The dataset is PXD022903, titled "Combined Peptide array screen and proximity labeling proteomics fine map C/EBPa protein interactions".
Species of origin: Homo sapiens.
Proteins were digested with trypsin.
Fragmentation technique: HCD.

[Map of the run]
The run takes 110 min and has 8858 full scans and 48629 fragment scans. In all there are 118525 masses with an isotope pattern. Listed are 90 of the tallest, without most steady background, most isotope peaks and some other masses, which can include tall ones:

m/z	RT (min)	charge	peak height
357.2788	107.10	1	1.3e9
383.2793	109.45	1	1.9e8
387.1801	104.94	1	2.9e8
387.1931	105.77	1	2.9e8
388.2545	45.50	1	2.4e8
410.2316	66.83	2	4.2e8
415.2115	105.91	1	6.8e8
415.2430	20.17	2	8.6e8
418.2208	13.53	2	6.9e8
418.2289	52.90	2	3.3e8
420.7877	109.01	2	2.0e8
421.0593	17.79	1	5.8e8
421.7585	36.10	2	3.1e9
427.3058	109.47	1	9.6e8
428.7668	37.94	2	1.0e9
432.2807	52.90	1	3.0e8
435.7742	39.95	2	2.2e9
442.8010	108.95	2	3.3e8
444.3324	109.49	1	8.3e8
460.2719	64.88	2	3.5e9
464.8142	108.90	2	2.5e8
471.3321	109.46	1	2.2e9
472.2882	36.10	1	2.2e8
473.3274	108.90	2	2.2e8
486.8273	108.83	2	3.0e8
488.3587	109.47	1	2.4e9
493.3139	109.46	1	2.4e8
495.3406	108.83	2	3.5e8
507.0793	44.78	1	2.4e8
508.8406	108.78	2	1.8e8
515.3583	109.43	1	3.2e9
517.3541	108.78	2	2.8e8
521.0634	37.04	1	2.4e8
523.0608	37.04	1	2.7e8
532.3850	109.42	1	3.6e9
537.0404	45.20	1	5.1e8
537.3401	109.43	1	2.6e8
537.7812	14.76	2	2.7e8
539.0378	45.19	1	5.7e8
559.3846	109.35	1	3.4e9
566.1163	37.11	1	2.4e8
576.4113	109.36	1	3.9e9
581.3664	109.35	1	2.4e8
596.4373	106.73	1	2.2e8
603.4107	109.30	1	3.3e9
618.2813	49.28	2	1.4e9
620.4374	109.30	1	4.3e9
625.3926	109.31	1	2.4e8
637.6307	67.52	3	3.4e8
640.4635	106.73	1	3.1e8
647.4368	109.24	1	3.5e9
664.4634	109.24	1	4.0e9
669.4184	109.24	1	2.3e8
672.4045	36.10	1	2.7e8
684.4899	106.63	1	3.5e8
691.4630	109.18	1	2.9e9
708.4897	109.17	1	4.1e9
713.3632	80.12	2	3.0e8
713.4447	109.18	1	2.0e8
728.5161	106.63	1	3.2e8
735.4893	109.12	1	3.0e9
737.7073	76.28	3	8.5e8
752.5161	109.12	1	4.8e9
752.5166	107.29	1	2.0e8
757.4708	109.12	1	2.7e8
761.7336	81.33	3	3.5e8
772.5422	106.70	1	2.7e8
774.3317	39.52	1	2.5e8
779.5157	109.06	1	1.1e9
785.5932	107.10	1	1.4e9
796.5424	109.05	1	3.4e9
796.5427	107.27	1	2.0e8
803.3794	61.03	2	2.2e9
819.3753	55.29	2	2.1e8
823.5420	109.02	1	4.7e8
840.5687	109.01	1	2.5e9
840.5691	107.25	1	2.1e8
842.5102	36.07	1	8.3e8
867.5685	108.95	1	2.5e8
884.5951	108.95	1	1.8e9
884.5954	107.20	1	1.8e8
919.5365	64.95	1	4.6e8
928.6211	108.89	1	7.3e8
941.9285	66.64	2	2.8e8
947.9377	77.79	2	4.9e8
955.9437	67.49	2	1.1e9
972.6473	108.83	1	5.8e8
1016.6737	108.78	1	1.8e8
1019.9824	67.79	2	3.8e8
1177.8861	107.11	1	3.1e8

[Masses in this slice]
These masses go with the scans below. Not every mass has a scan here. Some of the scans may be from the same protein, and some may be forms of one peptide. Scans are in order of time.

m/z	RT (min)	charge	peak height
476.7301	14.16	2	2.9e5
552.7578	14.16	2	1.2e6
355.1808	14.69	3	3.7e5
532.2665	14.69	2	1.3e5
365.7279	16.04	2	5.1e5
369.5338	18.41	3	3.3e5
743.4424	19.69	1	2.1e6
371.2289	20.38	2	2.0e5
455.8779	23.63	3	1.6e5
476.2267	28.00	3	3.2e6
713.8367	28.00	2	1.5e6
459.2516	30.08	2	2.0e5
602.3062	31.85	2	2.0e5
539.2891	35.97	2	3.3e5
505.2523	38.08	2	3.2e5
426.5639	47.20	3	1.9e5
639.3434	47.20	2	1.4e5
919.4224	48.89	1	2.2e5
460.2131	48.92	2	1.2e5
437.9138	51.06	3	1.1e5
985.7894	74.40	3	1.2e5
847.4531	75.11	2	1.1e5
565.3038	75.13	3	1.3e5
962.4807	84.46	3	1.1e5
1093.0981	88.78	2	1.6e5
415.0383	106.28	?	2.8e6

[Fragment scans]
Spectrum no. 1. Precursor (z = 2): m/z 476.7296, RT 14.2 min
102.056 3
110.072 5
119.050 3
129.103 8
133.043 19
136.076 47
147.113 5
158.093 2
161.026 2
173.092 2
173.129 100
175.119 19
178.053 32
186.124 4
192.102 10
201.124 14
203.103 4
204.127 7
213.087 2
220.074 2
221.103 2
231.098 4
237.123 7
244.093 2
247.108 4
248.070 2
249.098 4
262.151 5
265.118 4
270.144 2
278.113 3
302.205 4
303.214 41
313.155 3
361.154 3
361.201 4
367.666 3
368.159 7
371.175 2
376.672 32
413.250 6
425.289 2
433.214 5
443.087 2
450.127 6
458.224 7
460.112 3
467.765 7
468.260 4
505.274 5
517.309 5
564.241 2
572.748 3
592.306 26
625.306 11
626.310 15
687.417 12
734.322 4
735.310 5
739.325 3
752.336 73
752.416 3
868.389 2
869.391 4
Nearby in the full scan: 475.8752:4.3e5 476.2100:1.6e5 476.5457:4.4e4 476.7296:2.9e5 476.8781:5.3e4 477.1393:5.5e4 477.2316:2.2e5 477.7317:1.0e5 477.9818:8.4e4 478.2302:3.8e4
Putative peptide: SIC[Carbamidomethyl]SSDKR
Est. probability: 0.99
What each peak is:
| m/z | ion |
|---|---|
| 133.043 | C(cam) immonium |
| 158.093 | y1-NH3 |
| 173.129 | a2 |
| 175.119 | y1 |
| 201.124 | b2 |
| 220.074 | internal C[Carbamidomethyl]S-CO |
| 248.070 | internal C[Carbamidomethyl]S |
| 303.214 | y2 |
| 361.154 | b3 |
| 367.666 | y6-H2O^2+ |
| 368.159 | y6-NH3^2+ |
| 376.672 | y6^2+ |
| 433.214 | y7^2+ |
| 450.127 | internal C[Carbamidomethyl]SSD |
| 505.274 | y4 |
| 592.306 | y5 |
| 734.322 | y6-H2O |
| 735.310 | y6-NH3 |
| 752.336 | y6 |

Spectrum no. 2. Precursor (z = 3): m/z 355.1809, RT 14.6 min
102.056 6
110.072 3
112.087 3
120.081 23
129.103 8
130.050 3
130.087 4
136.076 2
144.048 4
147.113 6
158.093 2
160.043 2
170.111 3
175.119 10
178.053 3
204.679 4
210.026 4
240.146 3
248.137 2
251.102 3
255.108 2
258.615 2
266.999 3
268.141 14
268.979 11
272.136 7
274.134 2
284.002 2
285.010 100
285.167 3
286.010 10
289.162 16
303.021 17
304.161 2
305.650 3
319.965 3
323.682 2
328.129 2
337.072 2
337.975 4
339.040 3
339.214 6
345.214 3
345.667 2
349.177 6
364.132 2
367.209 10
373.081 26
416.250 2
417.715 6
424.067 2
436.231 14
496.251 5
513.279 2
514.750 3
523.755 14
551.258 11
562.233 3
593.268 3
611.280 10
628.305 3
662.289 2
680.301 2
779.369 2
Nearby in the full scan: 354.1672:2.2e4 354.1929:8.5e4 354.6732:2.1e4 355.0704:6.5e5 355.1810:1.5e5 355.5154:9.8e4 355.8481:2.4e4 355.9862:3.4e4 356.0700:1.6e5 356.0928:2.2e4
Putative peptide: QRVEDFNR
Est. probability: 0.99
What each peak is:
| m/z | ion |
|---|---|
| 102.056 | E immonium |
| 112.087 | R-NH3 immonium |
| 120.081 | F immonium |
| 158.093 | y1-NH3 |
| 175.119 | y1 |
| 248.137 | b4-H2O^2+ |
| 268.141 | b2-NH3 |
| 272.136 | y2-NH3 |
| 285.167 | b2 |
| 289.162 | y2 |
| 305.650 | b5-H2O^2+ |
| 349.177 | precursor-H2O^3+ |
| 367.209 | b3-NH3 |
| 436.231 | y3 |
| 496.251 | b4-NH3 |
| 513.279 | b4 |
| 551.258 | y4 |
| 611.280 | b5-NH3 |
| 628.305 | b5 |
| 662.289 | y5-H2O |
| 680.301 | y5 |
| 779.369 | y6 |

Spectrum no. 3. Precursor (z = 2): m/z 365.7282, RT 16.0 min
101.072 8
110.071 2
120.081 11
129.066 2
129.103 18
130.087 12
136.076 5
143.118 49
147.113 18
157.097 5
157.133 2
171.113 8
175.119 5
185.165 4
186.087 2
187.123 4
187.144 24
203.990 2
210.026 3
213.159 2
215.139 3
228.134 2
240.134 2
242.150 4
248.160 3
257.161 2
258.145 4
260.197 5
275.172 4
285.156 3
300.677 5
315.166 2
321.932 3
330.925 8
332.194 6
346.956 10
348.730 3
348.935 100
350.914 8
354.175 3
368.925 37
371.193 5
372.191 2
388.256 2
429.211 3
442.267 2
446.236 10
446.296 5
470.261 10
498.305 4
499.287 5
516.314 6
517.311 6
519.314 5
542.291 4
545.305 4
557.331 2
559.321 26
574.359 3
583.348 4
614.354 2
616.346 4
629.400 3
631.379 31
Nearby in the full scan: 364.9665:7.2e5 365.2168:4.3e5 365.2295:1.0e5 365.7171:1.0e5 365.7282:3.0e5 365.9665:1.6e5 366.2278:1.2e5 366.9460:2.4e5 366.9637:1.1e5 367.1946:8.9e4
Putative peptide: VGQSVLK
Est. probability: 0.99
What each peak is:
| m/z | ion |
|---|---|
| 101.072 | Q immonium |
| 129.103 | a2 |
| 130.087 | y1-NH3 |
| 147.113 | y1 |
| 157.097 | b2 |
| 215.139 | y4-NH3^2+ |
| 257.161 | a3 |
| 260.197 | y2 |
| 285.156 | b3 |
| 315.166 | internal QSV |
| 354.175 | b4-H2O |
| 372.191 | b4 |
| 446.296 | y4 |
| 557.331 | y5-NH3 |
| 574.359 | y5 |
| 614.354 | y6-NH3 |
| 631.379 | y6 |

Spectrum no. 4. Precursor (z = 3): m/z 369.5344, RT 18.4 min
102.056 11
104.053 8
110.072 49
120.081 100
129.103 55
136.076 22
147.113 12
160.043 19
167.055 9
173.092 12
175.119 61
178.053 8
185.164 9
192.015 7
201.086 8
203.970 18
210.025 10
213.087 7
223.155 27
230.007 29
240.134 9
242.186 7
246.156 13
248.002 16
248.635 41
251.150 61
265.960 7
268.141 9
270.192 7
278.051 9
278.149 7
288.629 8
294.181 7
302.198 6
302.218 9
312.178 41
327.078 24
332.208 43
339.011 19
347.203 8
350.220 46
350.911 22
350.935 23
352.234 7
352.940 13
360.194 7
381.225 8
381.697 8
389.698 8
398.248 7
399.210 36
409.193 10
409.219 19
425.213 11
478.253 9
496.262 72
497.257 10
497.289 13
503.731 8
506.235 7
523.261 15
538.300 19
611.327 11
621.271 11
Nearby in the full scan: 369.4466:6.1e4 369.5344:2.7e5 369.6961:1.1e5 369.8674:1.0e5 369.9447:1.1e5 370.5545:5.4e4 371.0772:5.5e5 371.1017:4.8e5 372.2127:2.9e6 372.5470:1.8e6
Putative peptide: HLVFNPSHR
Est. probability: 0.99
What each peak is:
| m/z | ion |
|---|---|
| 110.072 | H immonium |
| 120.081 | F immonium |
| 175.119 | y1 |
| 223.155 | a2 |
| 248.635 | y4^2+ |
| 251.150 | b2 |
| 312.178 | y2 |
| 332.208 | b3-H2O |
| 350.220 | b3 |
| 389.698 | b7-NH3^2+ |
| 399.210 | y3 |
| 478.253 | y4-H2O |
| 496.262 | y4 |
| 497.289 | b4 |
| 611.327 | b5 |

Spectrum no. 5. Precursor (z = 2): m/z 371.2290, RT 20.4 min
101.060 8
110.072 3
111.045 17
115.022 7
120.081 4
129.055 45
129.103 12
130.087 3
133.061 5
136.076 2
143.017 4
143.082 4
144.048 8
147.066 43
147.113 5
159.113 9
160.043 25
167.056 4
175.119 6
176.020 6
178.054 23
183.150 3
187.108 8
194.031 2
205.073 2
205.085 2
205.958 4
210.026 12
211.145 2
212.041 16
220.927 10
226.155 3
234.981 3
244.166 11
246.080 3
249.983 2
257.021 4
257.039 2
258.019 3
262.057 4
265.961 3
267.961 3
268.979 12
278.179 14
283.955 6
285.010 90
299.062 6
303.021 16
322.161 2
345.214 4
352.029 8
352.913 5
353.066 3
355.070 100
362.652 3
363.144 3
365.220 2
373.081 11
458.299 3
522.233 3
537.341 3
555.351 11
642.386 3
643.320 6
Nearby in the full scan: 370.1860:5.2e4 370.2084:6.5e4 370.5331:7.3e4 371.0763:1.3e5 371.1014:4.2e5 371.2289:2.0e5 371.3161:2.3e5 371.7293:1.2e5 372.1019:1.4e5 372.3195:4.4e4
Putative peptide: VSPLTPK
Est. probability: 0.90
What each peak is:
| m/z | ion |
|---|---|
| 129.103 | y1-H2O |
| 130.087 | y1-NH3 |
| 147.113 | y1 |
| 159.113 | a2 |
| 187.108 | b2 |
| 226.155 | y2-H2O |
| 244.166 | y2 |
| 278.179 | y5^2+ |
| 345.214 | y3 |
| 458.299 | y4 |
| 537.341 | y5-H2O |
| 555.351 | y5 |
| 642.386 | y6 |

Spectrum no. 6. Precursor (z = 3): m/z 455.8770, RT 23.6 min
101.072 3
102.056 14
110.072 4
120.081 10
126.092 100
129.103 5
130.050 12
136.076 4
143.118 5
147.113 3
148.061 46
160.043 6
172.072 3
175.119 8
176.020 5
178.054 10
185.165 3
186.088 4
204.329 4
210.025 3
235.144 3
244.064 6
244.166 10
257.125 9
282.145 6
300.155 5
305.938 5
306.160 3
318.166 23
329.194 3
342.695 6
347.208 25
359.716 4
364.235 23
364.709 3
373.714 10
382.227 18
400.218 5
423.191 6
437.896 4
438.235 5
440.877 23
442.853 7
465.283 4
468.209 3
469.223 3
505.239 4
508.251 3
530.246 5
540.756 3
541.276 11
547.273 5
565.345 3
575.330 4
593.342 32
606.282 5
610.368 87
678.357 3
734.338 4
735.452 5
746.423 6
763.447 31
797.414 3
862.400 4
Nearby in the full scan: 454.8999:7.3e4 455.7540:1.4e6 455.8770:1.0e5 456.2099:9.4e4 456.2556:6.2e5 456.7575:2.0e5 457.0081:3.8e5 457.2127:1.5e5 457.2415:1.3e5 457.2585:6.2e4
Putative peptide: NGNAFQQHYMR
Est. probability: 0.90
What each peak is:
| m/z | ion |
|---|---|
| 101.072 | Q immonium |
| 110.072 | H immonium |
| 120.081 | F immonium |
| 136.076 | Y immonium |
| 172.072 | b2 |
| 175.119 | y1 |
| 306.160 | y2 |
| 423.191 | y6-NH3^2+ |
| 469.223 | y3 |
| 505.239 | y7^2+ |
| 540.756 | y8^2+ |
| 606.282 | y4 |
| 734.338 | y5 |
| 862.400 | y6 |

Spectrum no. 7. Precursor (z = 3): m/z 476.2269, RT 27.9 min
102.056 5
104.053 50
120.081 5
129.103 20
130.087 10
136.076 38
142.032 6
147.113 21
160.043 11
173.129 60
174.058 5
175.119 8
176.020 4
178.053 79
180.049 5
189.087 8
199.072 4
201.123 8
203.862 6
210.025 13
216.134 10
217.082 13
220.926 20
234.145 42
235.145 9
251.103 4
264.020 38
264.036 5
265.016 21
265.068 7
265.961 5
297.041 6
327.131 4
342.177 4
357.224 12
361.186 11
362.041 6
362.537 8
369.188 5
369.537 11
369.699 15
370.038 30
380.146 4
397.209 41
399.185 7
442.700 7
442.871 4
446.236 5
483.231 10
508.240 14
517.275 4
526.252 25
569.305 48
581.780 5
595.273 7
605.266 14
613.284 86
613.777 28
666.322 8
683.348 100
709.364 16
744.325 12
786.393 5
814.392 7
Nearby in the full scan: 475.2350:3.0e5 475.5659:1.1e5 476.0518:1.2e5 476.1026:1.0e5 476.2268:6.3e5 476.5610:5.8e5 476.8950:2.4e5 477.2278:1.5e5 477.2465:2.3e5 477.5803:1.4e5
Putative peptide: SIRPDNMSEYSK
Est. probability: 0.99
What each peak is:
| m/z | ion |
|---|---|
| 102.056 | E immonium |
| 104.053 | M immonium |
| 129.103 | y1-H2O |
| 130.087 | y1-NH3 |
| 136.076 | Y immonium |
| 147.113 | y1 |
| 173.129 | a2 |
| 189.087 | internal SE-CO |
| 199.072 | internal SE-H2O |
| 201.123 | b2 |
| 216.134 | y2-H2O |
| 217.082 | internal SE |
| 234.145 | y2 |
| 251.103 | internal YS |
| 327.131 | internal PDN |
| 342.177 | b6^2+ |
| 357.224 | b3 |
| 369.188 | internal RPD |
| 380.146 | internal SEY |
| 397.209 | y3 |
| 399.185 | b7-NH3^2+ |
| 442.700 | b8-NH3^2+ |
| 483.231 | internal RPDN |
| 508.240 | y4-H2O |
| 526.252 | y4 |
| 569.305 | b5 |
| 595.273 | y5-H2O |
| 605.266 | y10-NH3^2+ |
| 613.284 | y5 |
| 613.777 | y10^2+ |
| 666.322 | b6-NH3 |
| 683.348 | b6 |
| 744.325 | y6 |
| 786.393 | a7 |
| 814.392 | b7 |

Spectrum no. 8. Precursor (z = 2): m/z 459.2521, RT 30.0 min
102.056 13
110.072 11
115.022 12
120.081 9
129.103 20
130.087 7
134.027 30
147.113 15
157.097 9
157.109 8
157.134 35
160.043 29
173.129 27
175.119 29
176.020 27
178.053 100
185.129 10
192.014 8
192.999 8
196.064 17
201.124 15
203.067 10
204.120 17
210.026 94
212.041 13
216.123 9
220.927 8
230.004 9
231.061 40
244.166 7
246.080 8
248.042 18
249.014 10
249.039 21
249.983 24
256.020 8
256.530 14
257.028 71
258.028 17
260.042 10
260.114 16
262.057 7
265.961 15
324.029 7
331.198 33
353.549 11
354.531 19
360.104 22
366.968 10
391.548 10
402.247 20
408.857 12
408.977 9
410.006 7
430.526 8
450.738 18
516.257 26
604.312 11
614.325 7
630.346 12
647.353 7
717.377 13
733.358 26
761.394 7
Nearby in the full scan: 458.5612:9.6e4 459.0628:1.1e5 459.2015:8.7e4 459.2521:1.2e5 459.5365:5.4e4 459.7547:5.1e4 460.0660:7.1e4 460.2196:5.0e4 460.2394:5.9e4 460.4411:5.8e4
Putative peptide: RFPDLNR
Est. probability: 0.90
What each peak is:
| m/z | ion |
|---|---|
| 120.081 | F immonium |
| 157.109 | y1-H2O |
| 175.119 | y1 |
| 402.247 | y3 |
| 450.738 | precursor-NH3^2+ |
| 516.257 | b4 |
| 614.325 | y5 |
| 761.394 | y6 |

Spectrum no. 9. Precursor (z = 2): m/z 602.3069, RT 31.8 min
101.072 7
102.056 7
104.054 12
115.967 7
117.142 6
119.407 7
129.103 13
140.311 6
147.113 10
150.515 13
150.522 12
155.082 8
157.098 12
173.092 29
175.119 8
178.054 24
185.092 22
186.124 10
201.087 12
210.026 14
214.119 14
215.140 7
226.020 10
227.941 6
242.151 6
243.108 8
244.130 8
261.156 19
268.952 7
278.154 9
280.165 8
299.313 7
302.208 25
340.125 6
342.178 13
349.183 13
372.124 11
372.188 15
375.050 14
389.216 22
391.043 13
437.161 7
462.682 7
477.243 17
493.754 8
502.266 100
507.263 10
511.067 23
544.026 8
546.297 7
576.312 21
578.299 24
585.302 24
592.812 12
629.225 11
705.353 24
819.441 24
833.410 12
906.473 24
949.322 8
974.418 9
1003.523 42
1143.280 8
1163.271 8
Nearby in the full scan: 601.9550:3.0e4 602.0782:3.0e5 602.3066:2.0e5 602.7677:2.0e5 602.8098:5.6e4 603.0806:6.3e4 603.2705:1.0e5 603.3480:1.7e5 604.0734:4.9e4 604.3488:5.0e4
Putative peptide: AEPSLQATQMK
Est. probability: 0.99
What each peak is:
| m/z | ion |
|---|---|
| 101.072 | Q immonium |
| 102.056 | E immonium |
| 104.054 | M immonium |
| 129.103 | y1-H2O |
| 147.113 | y1 |
| 173.092 | a2 |
| 201.087 | b2 |
| 278.154 | y2 |
| 493.754 | y9-NH3^2+ |
| 502.266 | y9^2+ |
| 507.263 | y4 |
| 578.299 | y5 |
| 819.441 | y7 |
| 906.473 | y8 |
| 1003.523 | y9 |

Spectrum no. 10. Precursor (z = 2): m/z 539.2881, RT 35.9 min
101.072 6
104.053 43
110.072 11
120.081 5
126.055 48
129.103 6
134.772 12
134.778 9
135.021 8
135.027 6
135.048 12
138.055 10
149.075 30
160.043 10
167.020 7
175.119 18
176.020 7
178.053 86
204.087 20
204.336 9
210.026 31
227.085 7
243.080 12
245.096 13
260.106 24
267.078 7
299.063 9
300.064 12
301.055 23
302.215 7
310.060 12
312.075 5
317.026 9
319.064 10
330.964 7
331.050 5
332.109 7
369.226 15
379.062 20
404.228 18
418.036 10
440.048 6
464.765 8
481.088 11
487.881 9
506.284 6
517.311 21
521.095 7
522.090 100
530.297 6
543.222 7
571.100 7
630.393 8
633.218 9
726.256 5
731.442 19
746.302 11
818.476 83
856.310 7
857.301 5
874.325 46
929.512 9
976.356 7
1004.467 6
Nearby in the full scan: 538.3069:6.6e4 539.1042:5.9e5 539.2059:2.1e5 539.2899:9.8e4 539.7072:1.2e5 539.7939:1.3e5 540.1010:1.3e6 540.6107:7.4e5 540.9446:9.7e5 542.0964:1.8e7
Putative peptide: MQSTLISAAR
Est. probability: 0.99
What each peak is:
| m/z | ion |
|---|---|
| 101.072 | Q immonium |
| 104.053 | M immonium |
| 175.119 | y1 |
| 243.080 | b2-NH3 |
| 260.106 | b2 |
| 404.228 | y4 |
| 464.765 | y9-H2O^2+ |
| 517.311 | y5 |
| 630.393 | y6 |
| 731.442 | y7 |
| 818.476 | y8 |
| 929.512 | y9-NH3 |

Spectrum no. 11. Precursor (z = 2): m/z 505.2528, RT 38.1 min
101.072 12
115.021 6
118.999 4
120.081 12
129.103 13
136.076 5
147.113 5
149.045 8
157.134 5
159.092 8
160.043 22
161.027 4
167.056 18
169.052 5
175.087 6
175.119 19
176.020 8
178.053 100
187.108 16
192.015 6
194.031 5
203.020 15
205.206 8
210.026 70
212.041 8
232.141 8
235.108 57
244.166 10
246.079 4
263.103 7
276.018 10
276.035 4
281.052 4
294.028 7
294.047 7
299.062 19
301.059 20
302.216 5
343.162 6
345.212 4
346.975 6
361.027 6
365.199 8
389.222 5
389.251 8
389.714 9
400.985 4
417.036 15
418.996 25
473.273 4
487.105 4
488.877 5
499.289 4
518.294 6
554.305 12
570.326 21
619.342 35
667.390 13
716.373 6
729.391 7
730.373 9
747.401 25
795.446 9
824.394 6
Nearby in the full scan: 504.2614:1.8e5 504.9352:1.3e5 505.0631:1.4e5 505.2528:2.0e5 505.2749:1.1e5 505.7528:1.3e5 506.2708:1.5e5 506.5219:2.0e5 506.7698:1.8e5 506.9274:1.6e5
Putative peptide: DFQTETIR
Est. probability: 0.99
What each peak is:
| m/z | ion |
|---|---|
| 101.072 | Q immonium |
| 120.081 | F immonium |
| 175.119 | y1 |
| 235.108 | a2 |
| 263.103 | b2 |
| 365.199 | y6-H2O^2+ |
| 389.251 | y3 |
| 518.294 | y4 |
| 619.342 | y5 |
| 729.391 | y6-H2O |
| 730.373 | y6-NH3 |
| 747.401 | y6 |

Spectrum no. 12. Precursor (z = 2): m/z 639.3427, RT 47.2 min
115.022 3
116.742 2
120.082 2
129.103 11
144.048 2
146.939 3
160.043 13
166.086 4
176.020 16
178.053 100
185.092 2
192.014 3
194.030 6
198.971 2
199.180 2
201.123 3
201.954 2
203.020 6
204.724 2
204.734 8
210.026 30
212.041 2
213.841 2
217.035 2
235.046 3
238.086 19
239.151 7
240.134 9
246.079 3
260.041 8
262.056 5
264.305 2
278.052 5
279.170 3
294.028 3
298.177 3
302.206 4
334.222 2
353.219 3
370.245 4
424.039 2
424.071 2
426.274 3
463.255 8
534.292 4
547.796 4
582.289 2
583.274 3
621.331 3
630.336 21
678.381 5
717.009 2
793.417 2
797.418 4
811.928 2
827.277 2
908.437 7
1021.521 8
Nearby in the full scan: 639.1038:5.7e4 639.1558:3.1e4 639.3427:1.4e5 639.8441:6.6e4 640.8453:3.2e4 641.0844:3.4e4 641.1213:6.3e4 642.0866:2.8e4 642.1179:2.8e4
Putative peptide: QKLDDSKPSLF
Est. probability: 0.99
What each peak is:
| m/z | ion |
|---|---|
| 120.082 | F immonium |
| 166.086 | y1 |
| 239.151 | b2-H2O |
| 240.134 | b2-NH3 |
| 279.170 | y2 |
| 298.177 | internal PSL |
| 353.219 | b3-NH3 |
| 370.245 | b3 |
| 426.274 | internal KPSL |
| 463.255 | y4 |
| 547.796 | b10-H2O^2+ |
| 582.289 | b5-H2O |
| 583.274 | b5-NH3 |
| 630.336 | precursor-H2O^2+ |
| 678.381 | y6 |
| 793.417 | y7 |
| 797.418 | b7-H2O |
| 908.437 | y8 |
| 1021.521 | y9 |

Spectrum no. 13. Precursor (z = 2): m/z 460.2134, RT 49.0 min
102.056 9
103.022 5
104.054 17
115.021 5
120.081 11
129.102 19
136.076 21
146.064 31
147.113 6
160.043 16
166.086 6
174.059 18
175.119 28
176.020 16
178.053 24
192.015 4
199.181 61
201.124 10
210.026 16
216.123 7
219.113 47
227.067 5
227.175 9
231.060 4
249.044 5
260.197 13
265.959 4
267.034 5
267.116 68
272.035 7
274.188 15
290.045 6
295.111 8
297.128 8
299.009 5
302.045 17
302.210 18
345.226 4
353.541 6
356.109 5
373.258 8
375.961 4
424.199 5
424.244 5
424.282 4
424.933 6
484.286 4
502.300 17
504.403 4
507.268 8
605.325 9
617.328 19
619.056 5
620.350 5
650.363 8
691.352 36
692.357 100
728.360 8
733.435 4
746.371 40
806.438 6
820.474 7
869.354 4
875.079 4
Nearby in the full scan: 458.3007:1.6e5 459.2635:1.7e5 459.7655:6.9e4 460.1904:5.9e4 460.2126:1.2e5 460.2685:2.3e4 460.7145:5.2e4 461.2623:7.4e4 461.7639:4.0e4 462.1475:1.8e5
Putative peptide: [Acetyl]-MEDEVVR
Est. probability: 0.99
What each peak is:
| m/z | ion |
|---|---|
| 102.056 | E immonium |
| 104.054 | M immonium |
| 146.064 | a1 |
| 174.059 | b1 |
| 175.119 | y1 |
| 274.188 | y2 |
| 373.258 | y3 |
| 484.286 | y4-H2O |
| 502.300 | y4 |
| 617.328 | y5 |
| 728.360 | y6-H2O |
| 746.371 | y6 |

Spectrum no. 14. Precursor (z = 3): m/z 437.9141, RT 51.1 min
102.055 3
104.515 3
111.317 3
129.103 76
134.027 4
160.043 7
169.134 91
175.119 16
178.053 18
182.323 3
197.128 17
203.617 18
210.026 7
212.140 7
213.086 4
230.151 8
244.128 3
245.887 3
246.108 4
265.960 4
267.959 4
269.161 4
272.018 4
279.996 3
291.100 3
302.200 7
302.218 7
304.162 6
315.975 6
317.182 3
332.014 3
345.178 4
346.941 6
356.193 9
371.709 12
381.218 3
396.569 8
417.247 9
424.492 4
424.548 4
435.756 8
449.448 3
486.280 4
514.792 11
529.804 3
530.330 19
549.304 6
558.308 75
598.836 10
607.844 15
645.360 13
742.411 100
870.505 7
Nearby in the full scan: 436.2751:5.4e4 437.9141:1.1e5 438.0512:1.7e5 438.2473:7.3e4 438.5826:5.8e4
Putative peptide: PVSGTKPDLIER
Est. probability: 0.99
What each peak is:
| m/z | ion |
|---|---|
| 102.055 | E immonium |
| 169.134 | a2 |
| 175.119 | y1 |
| 197.128 | b2 |
| 212.140 | internal TK-H2O |
| 213.086 | internal PD |
| 230.151 | internal TK |
| 244.128 | internal VSG |
| 246.108 | internal SGT |
| 304.162 | y2 |
| 345.178 | internal VSGT |
| 371.709 | y6^2+ |
| 417.247 | y3 |
| 435.756 | y7^2+ |
| 486.280 | y8^2+ |
| 514.792 | y9^2+ |
| 530.330 | y4 |
| 549.304 | y10-H2O^2+ |
| 558.308 | y10^2+ |
| 598.836 | y11-H2O^2+ |
| 607.844 | y11^2+ |
| 645.360 | y5 |
| 742.411 | y6 |
| 870.505 | y7 |

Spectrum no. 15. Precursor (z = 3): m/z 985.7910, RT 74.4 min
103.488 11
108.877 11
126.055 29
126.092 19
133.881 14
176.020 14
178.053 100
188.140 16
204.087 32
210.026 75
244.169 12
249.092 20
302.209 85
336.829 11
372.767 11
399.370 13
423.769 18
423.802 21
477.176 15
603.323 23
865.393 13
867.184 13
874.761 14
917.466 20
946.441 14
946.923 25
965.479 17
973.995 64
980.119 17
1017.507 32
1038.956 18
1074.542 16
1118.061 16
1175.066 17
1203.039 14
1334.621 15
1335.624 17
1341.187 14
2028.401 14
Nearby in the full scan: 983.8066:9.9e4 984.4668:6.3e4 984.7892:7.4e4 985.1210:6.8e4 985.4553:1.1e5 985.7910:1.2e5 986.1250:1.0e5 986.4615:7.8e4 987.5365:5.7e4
Putative peptide: M[Oxidation]TNNEDSLSPTSSTLSNLELDAAEKDR selected as M+1
Est. probability: 0.60
What each peak is:
| m/z | ion |
|---|---|
| 249.092 | b2 |
| 477.176 | b4 |
| 917.466 | y8 |
| 965.479 | y18-NH3^2+ |
| 973.995 | y18^2+ |
| 1017.507 | y19^2+ |
| 1175.066 | y22^2+ |

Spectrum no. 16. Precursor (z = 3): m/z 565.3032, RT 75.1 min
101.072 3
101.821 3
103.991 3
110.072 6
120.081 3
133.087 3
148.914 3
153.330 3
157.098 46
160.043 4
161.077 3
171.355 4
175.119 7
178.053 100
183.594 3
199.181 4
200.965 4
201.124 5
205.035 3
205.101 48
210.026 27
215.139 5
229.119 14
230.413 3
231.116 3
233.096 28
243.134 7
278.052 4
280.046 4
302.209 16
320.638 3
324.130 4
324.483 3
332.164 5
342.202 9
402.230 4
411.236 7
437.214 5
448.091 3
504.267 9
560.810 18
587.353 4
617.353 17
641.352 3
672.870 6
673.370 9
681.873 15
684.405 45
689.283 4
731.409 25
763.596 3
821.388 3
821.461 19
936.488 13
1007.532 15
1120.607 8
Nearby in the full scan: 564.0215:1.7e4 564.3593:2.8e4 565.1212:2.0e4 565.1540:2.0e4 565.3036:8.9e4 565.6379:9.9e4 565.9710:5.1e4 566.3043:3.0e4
Putative peptide: TMVEIIADHPAELVR
Est. probability: 0.99
What each peak is:
| m/z | ion |
|---|---|
| 110.072 | H immonium |
| 175.119 | y1 |
| 201.124 | internal VE-CO |
| 205.101 | a2 |
| 215.139 | internal EI-CO |
| 229.119 | internal VE |
| 231.116 | internal MV |
| 233.096 | b2 |
| 243.134 | internal EI |
| 324.130 | internal ADH |
| 332.164 | b3 |
| 342.202 | internal VEI |
| 402.230 | y7-H2O^2+ |
| 411.236 | y7^2+ |
| 437.214 | internal IADH |
| 504.267 | y9^2+ |
| 560.810 | y10^2+ |
| 587.353 | y5 |
| 617.353 | y11^2+ |
| 672.870 | y12-H2O^2+ |
| 673.370 | y12-H2O^2+ 13C |
| 681.873 | y12^2+ |
| 684.405 | y6 |
| 731.409 | y13^2+ |
| 821.461 | y7 |
| 936.488 | y8 |
| 1007.532 | y9 |
| 1120.607 | y10 |

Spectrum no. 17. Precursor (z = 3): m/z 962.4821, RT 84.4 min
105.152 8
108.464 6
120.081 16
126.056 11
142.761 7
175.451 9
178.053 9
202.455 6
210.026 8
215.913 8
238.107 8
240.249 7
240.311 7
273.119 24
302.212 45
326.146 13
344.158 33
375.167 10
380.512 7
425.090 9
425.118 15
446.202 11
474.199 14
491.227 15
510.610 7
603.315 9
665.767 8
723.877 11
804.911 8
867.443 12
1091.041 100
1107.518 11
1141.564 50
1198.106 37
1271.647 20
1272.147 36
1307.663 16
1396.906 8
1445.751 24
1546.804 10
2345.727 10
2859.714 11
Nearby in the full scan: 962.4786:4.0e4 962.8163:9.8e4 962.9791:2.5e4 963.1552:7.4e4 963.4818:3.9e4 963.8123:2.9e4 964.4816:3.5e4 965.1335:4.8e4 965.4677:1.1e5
Putative peptide: SANAFLTPSYTWTPLKTEVDESQATK
Est. probability: 0.90
What each peak is:
| m/z | ion |
|---|---|
| 120.081 | F immonium |
| 273.119 | b3 |
| 326.146 | b4-H2O |
| 344.158 | b4 |
| 474.199 | b5-NH3 |
| 491.227 | b5 |
| 1091.041 | y19^2+ |
| 1107.518 | y10 |
| 1141.564 | y20^2+ |
| 1198.106 | y21^2+ |
| 1271.647 | y22^2+ |
| 1272.147 | y22^2+ 13C |
| 1445.751 | y13 |
| 1546.804 | y14 |

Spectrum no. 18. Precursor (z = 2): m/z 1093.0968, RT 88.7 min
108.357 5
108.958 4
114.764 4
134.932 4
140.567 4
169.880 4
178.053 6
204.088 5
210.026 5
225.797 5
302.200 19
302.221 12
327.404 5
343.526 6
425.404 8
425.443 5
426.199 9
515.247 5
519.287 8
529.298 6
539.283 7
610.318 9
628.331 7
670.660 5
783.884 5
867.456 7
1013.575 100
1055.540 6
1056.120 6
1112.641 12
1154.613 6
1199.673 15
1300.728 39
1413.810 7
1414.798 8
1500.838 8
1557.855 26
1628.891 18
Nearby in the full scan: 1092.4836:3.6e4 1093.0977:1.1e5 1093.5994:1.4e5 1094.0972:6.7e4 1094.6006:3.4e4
Putative peptide: unidentified

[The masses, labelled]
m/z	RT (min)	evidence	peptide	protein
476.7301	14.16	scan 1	SIC[Carbamidomethyl]SSDKR	HDAC1
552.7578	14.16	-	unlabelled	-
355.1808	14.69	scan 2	QRVEDFNR	FAM32A
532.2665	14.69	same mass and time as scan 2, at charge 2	QRVEDFNR	FAM32A
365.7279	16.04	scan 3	VGQSVLK	KDM3B
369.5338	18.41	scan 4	HLVFNPSHR	POGZ
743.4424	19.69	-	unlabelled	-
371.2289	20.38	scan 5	VSPLTPK	KDM3B
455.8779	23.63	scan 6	NGNAFQQHYMR	POGZ
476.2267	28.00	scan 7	SIRPDNMSEYSK	HDAC1 (or a close relative)
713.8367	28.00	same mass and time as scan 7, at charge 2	SIRPDNMSEYSK	HDAC1 (or a close relative)
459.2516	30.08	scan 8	RFPDLNR	MSH2 (or a close relative)
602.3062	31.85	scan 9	AEPSLQATQMK	MRTFB
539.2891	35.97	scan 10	MQSTLISAAR	MSH2
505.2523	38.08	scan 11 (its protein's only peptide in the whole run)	DFQTETIR	UBXN7 (rests on one peptide)
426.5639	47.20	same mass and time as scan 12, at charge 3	QKLDDSKPSLF	RUNX2
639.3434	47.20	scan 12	QKLDDSKPSLF	RUNX2
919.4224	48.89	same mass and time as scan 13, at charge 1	[Acetyl]-MEDEVVR	TCEA1
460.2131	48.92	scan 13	[Acetyl]-MEDEVVR	TCEA1
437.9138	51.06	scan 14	PVSGTKPDLIER	MRTFB
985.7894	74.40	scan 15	M[Oxidation]TNNEDSLSPTSSTLSNLELDAAEKDR selected as M+1 (uncertain)	MRTFB, if the peptide is right
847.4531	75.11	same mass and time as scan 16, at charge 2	TMVEIIADHPAELVR	RUNX2
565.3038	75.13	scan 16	TMVEIIADHPAELVR	RUNX2
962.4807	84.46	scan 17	SANAFLTPSYTWTPLKTEVDESQATK	DLGAP5
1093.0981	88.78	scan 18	unlabelled	-
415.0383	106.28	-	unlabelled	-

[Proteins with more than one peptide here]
- Scans 1 and 7: 2 peptides of Histone deacetylase 1 (HDAC1, Q13547). These scans cover residues 78-89 and 406-413 of its 482 residues. 1 of the peptides could also come from a close relative.
- Scans 3 and 5: 2 peptides of Lysine-specific demethylase 3B (KDM3B, Q7LBC6). These scans cover residues 877-883 and 1266-1272 of its 1761 residues.
- Scans 4 and 6: 2 peptides of Pogo transposable element with ZNF domain (POGZ, Q7Z3K3). These scans cover residues 630-640 and 833-841 of its 1410 residues.
- Scans 8 and 10: 2 peptides of DNA mismatch repair protein Msh2 (MSH2, P43246). These scans cover residues 383-389 and 492-501 of its 934 residues. 1 of the peptides could also come from a close relative.
- Scans 9 and 14: 2 peptides of Myocardin-related transcription factor B (MRTFB, Q9ULH7). These scans cover residues 110-120 and 407-418 of its 1088 residues. Scan 15 may belong here too.
- Scans 12 and 16: 2 peptides of Runt-related transcription factor 2 (RUNX2, Q13950). These scans cover residues 101-115 and 232-242 of its 521 residues.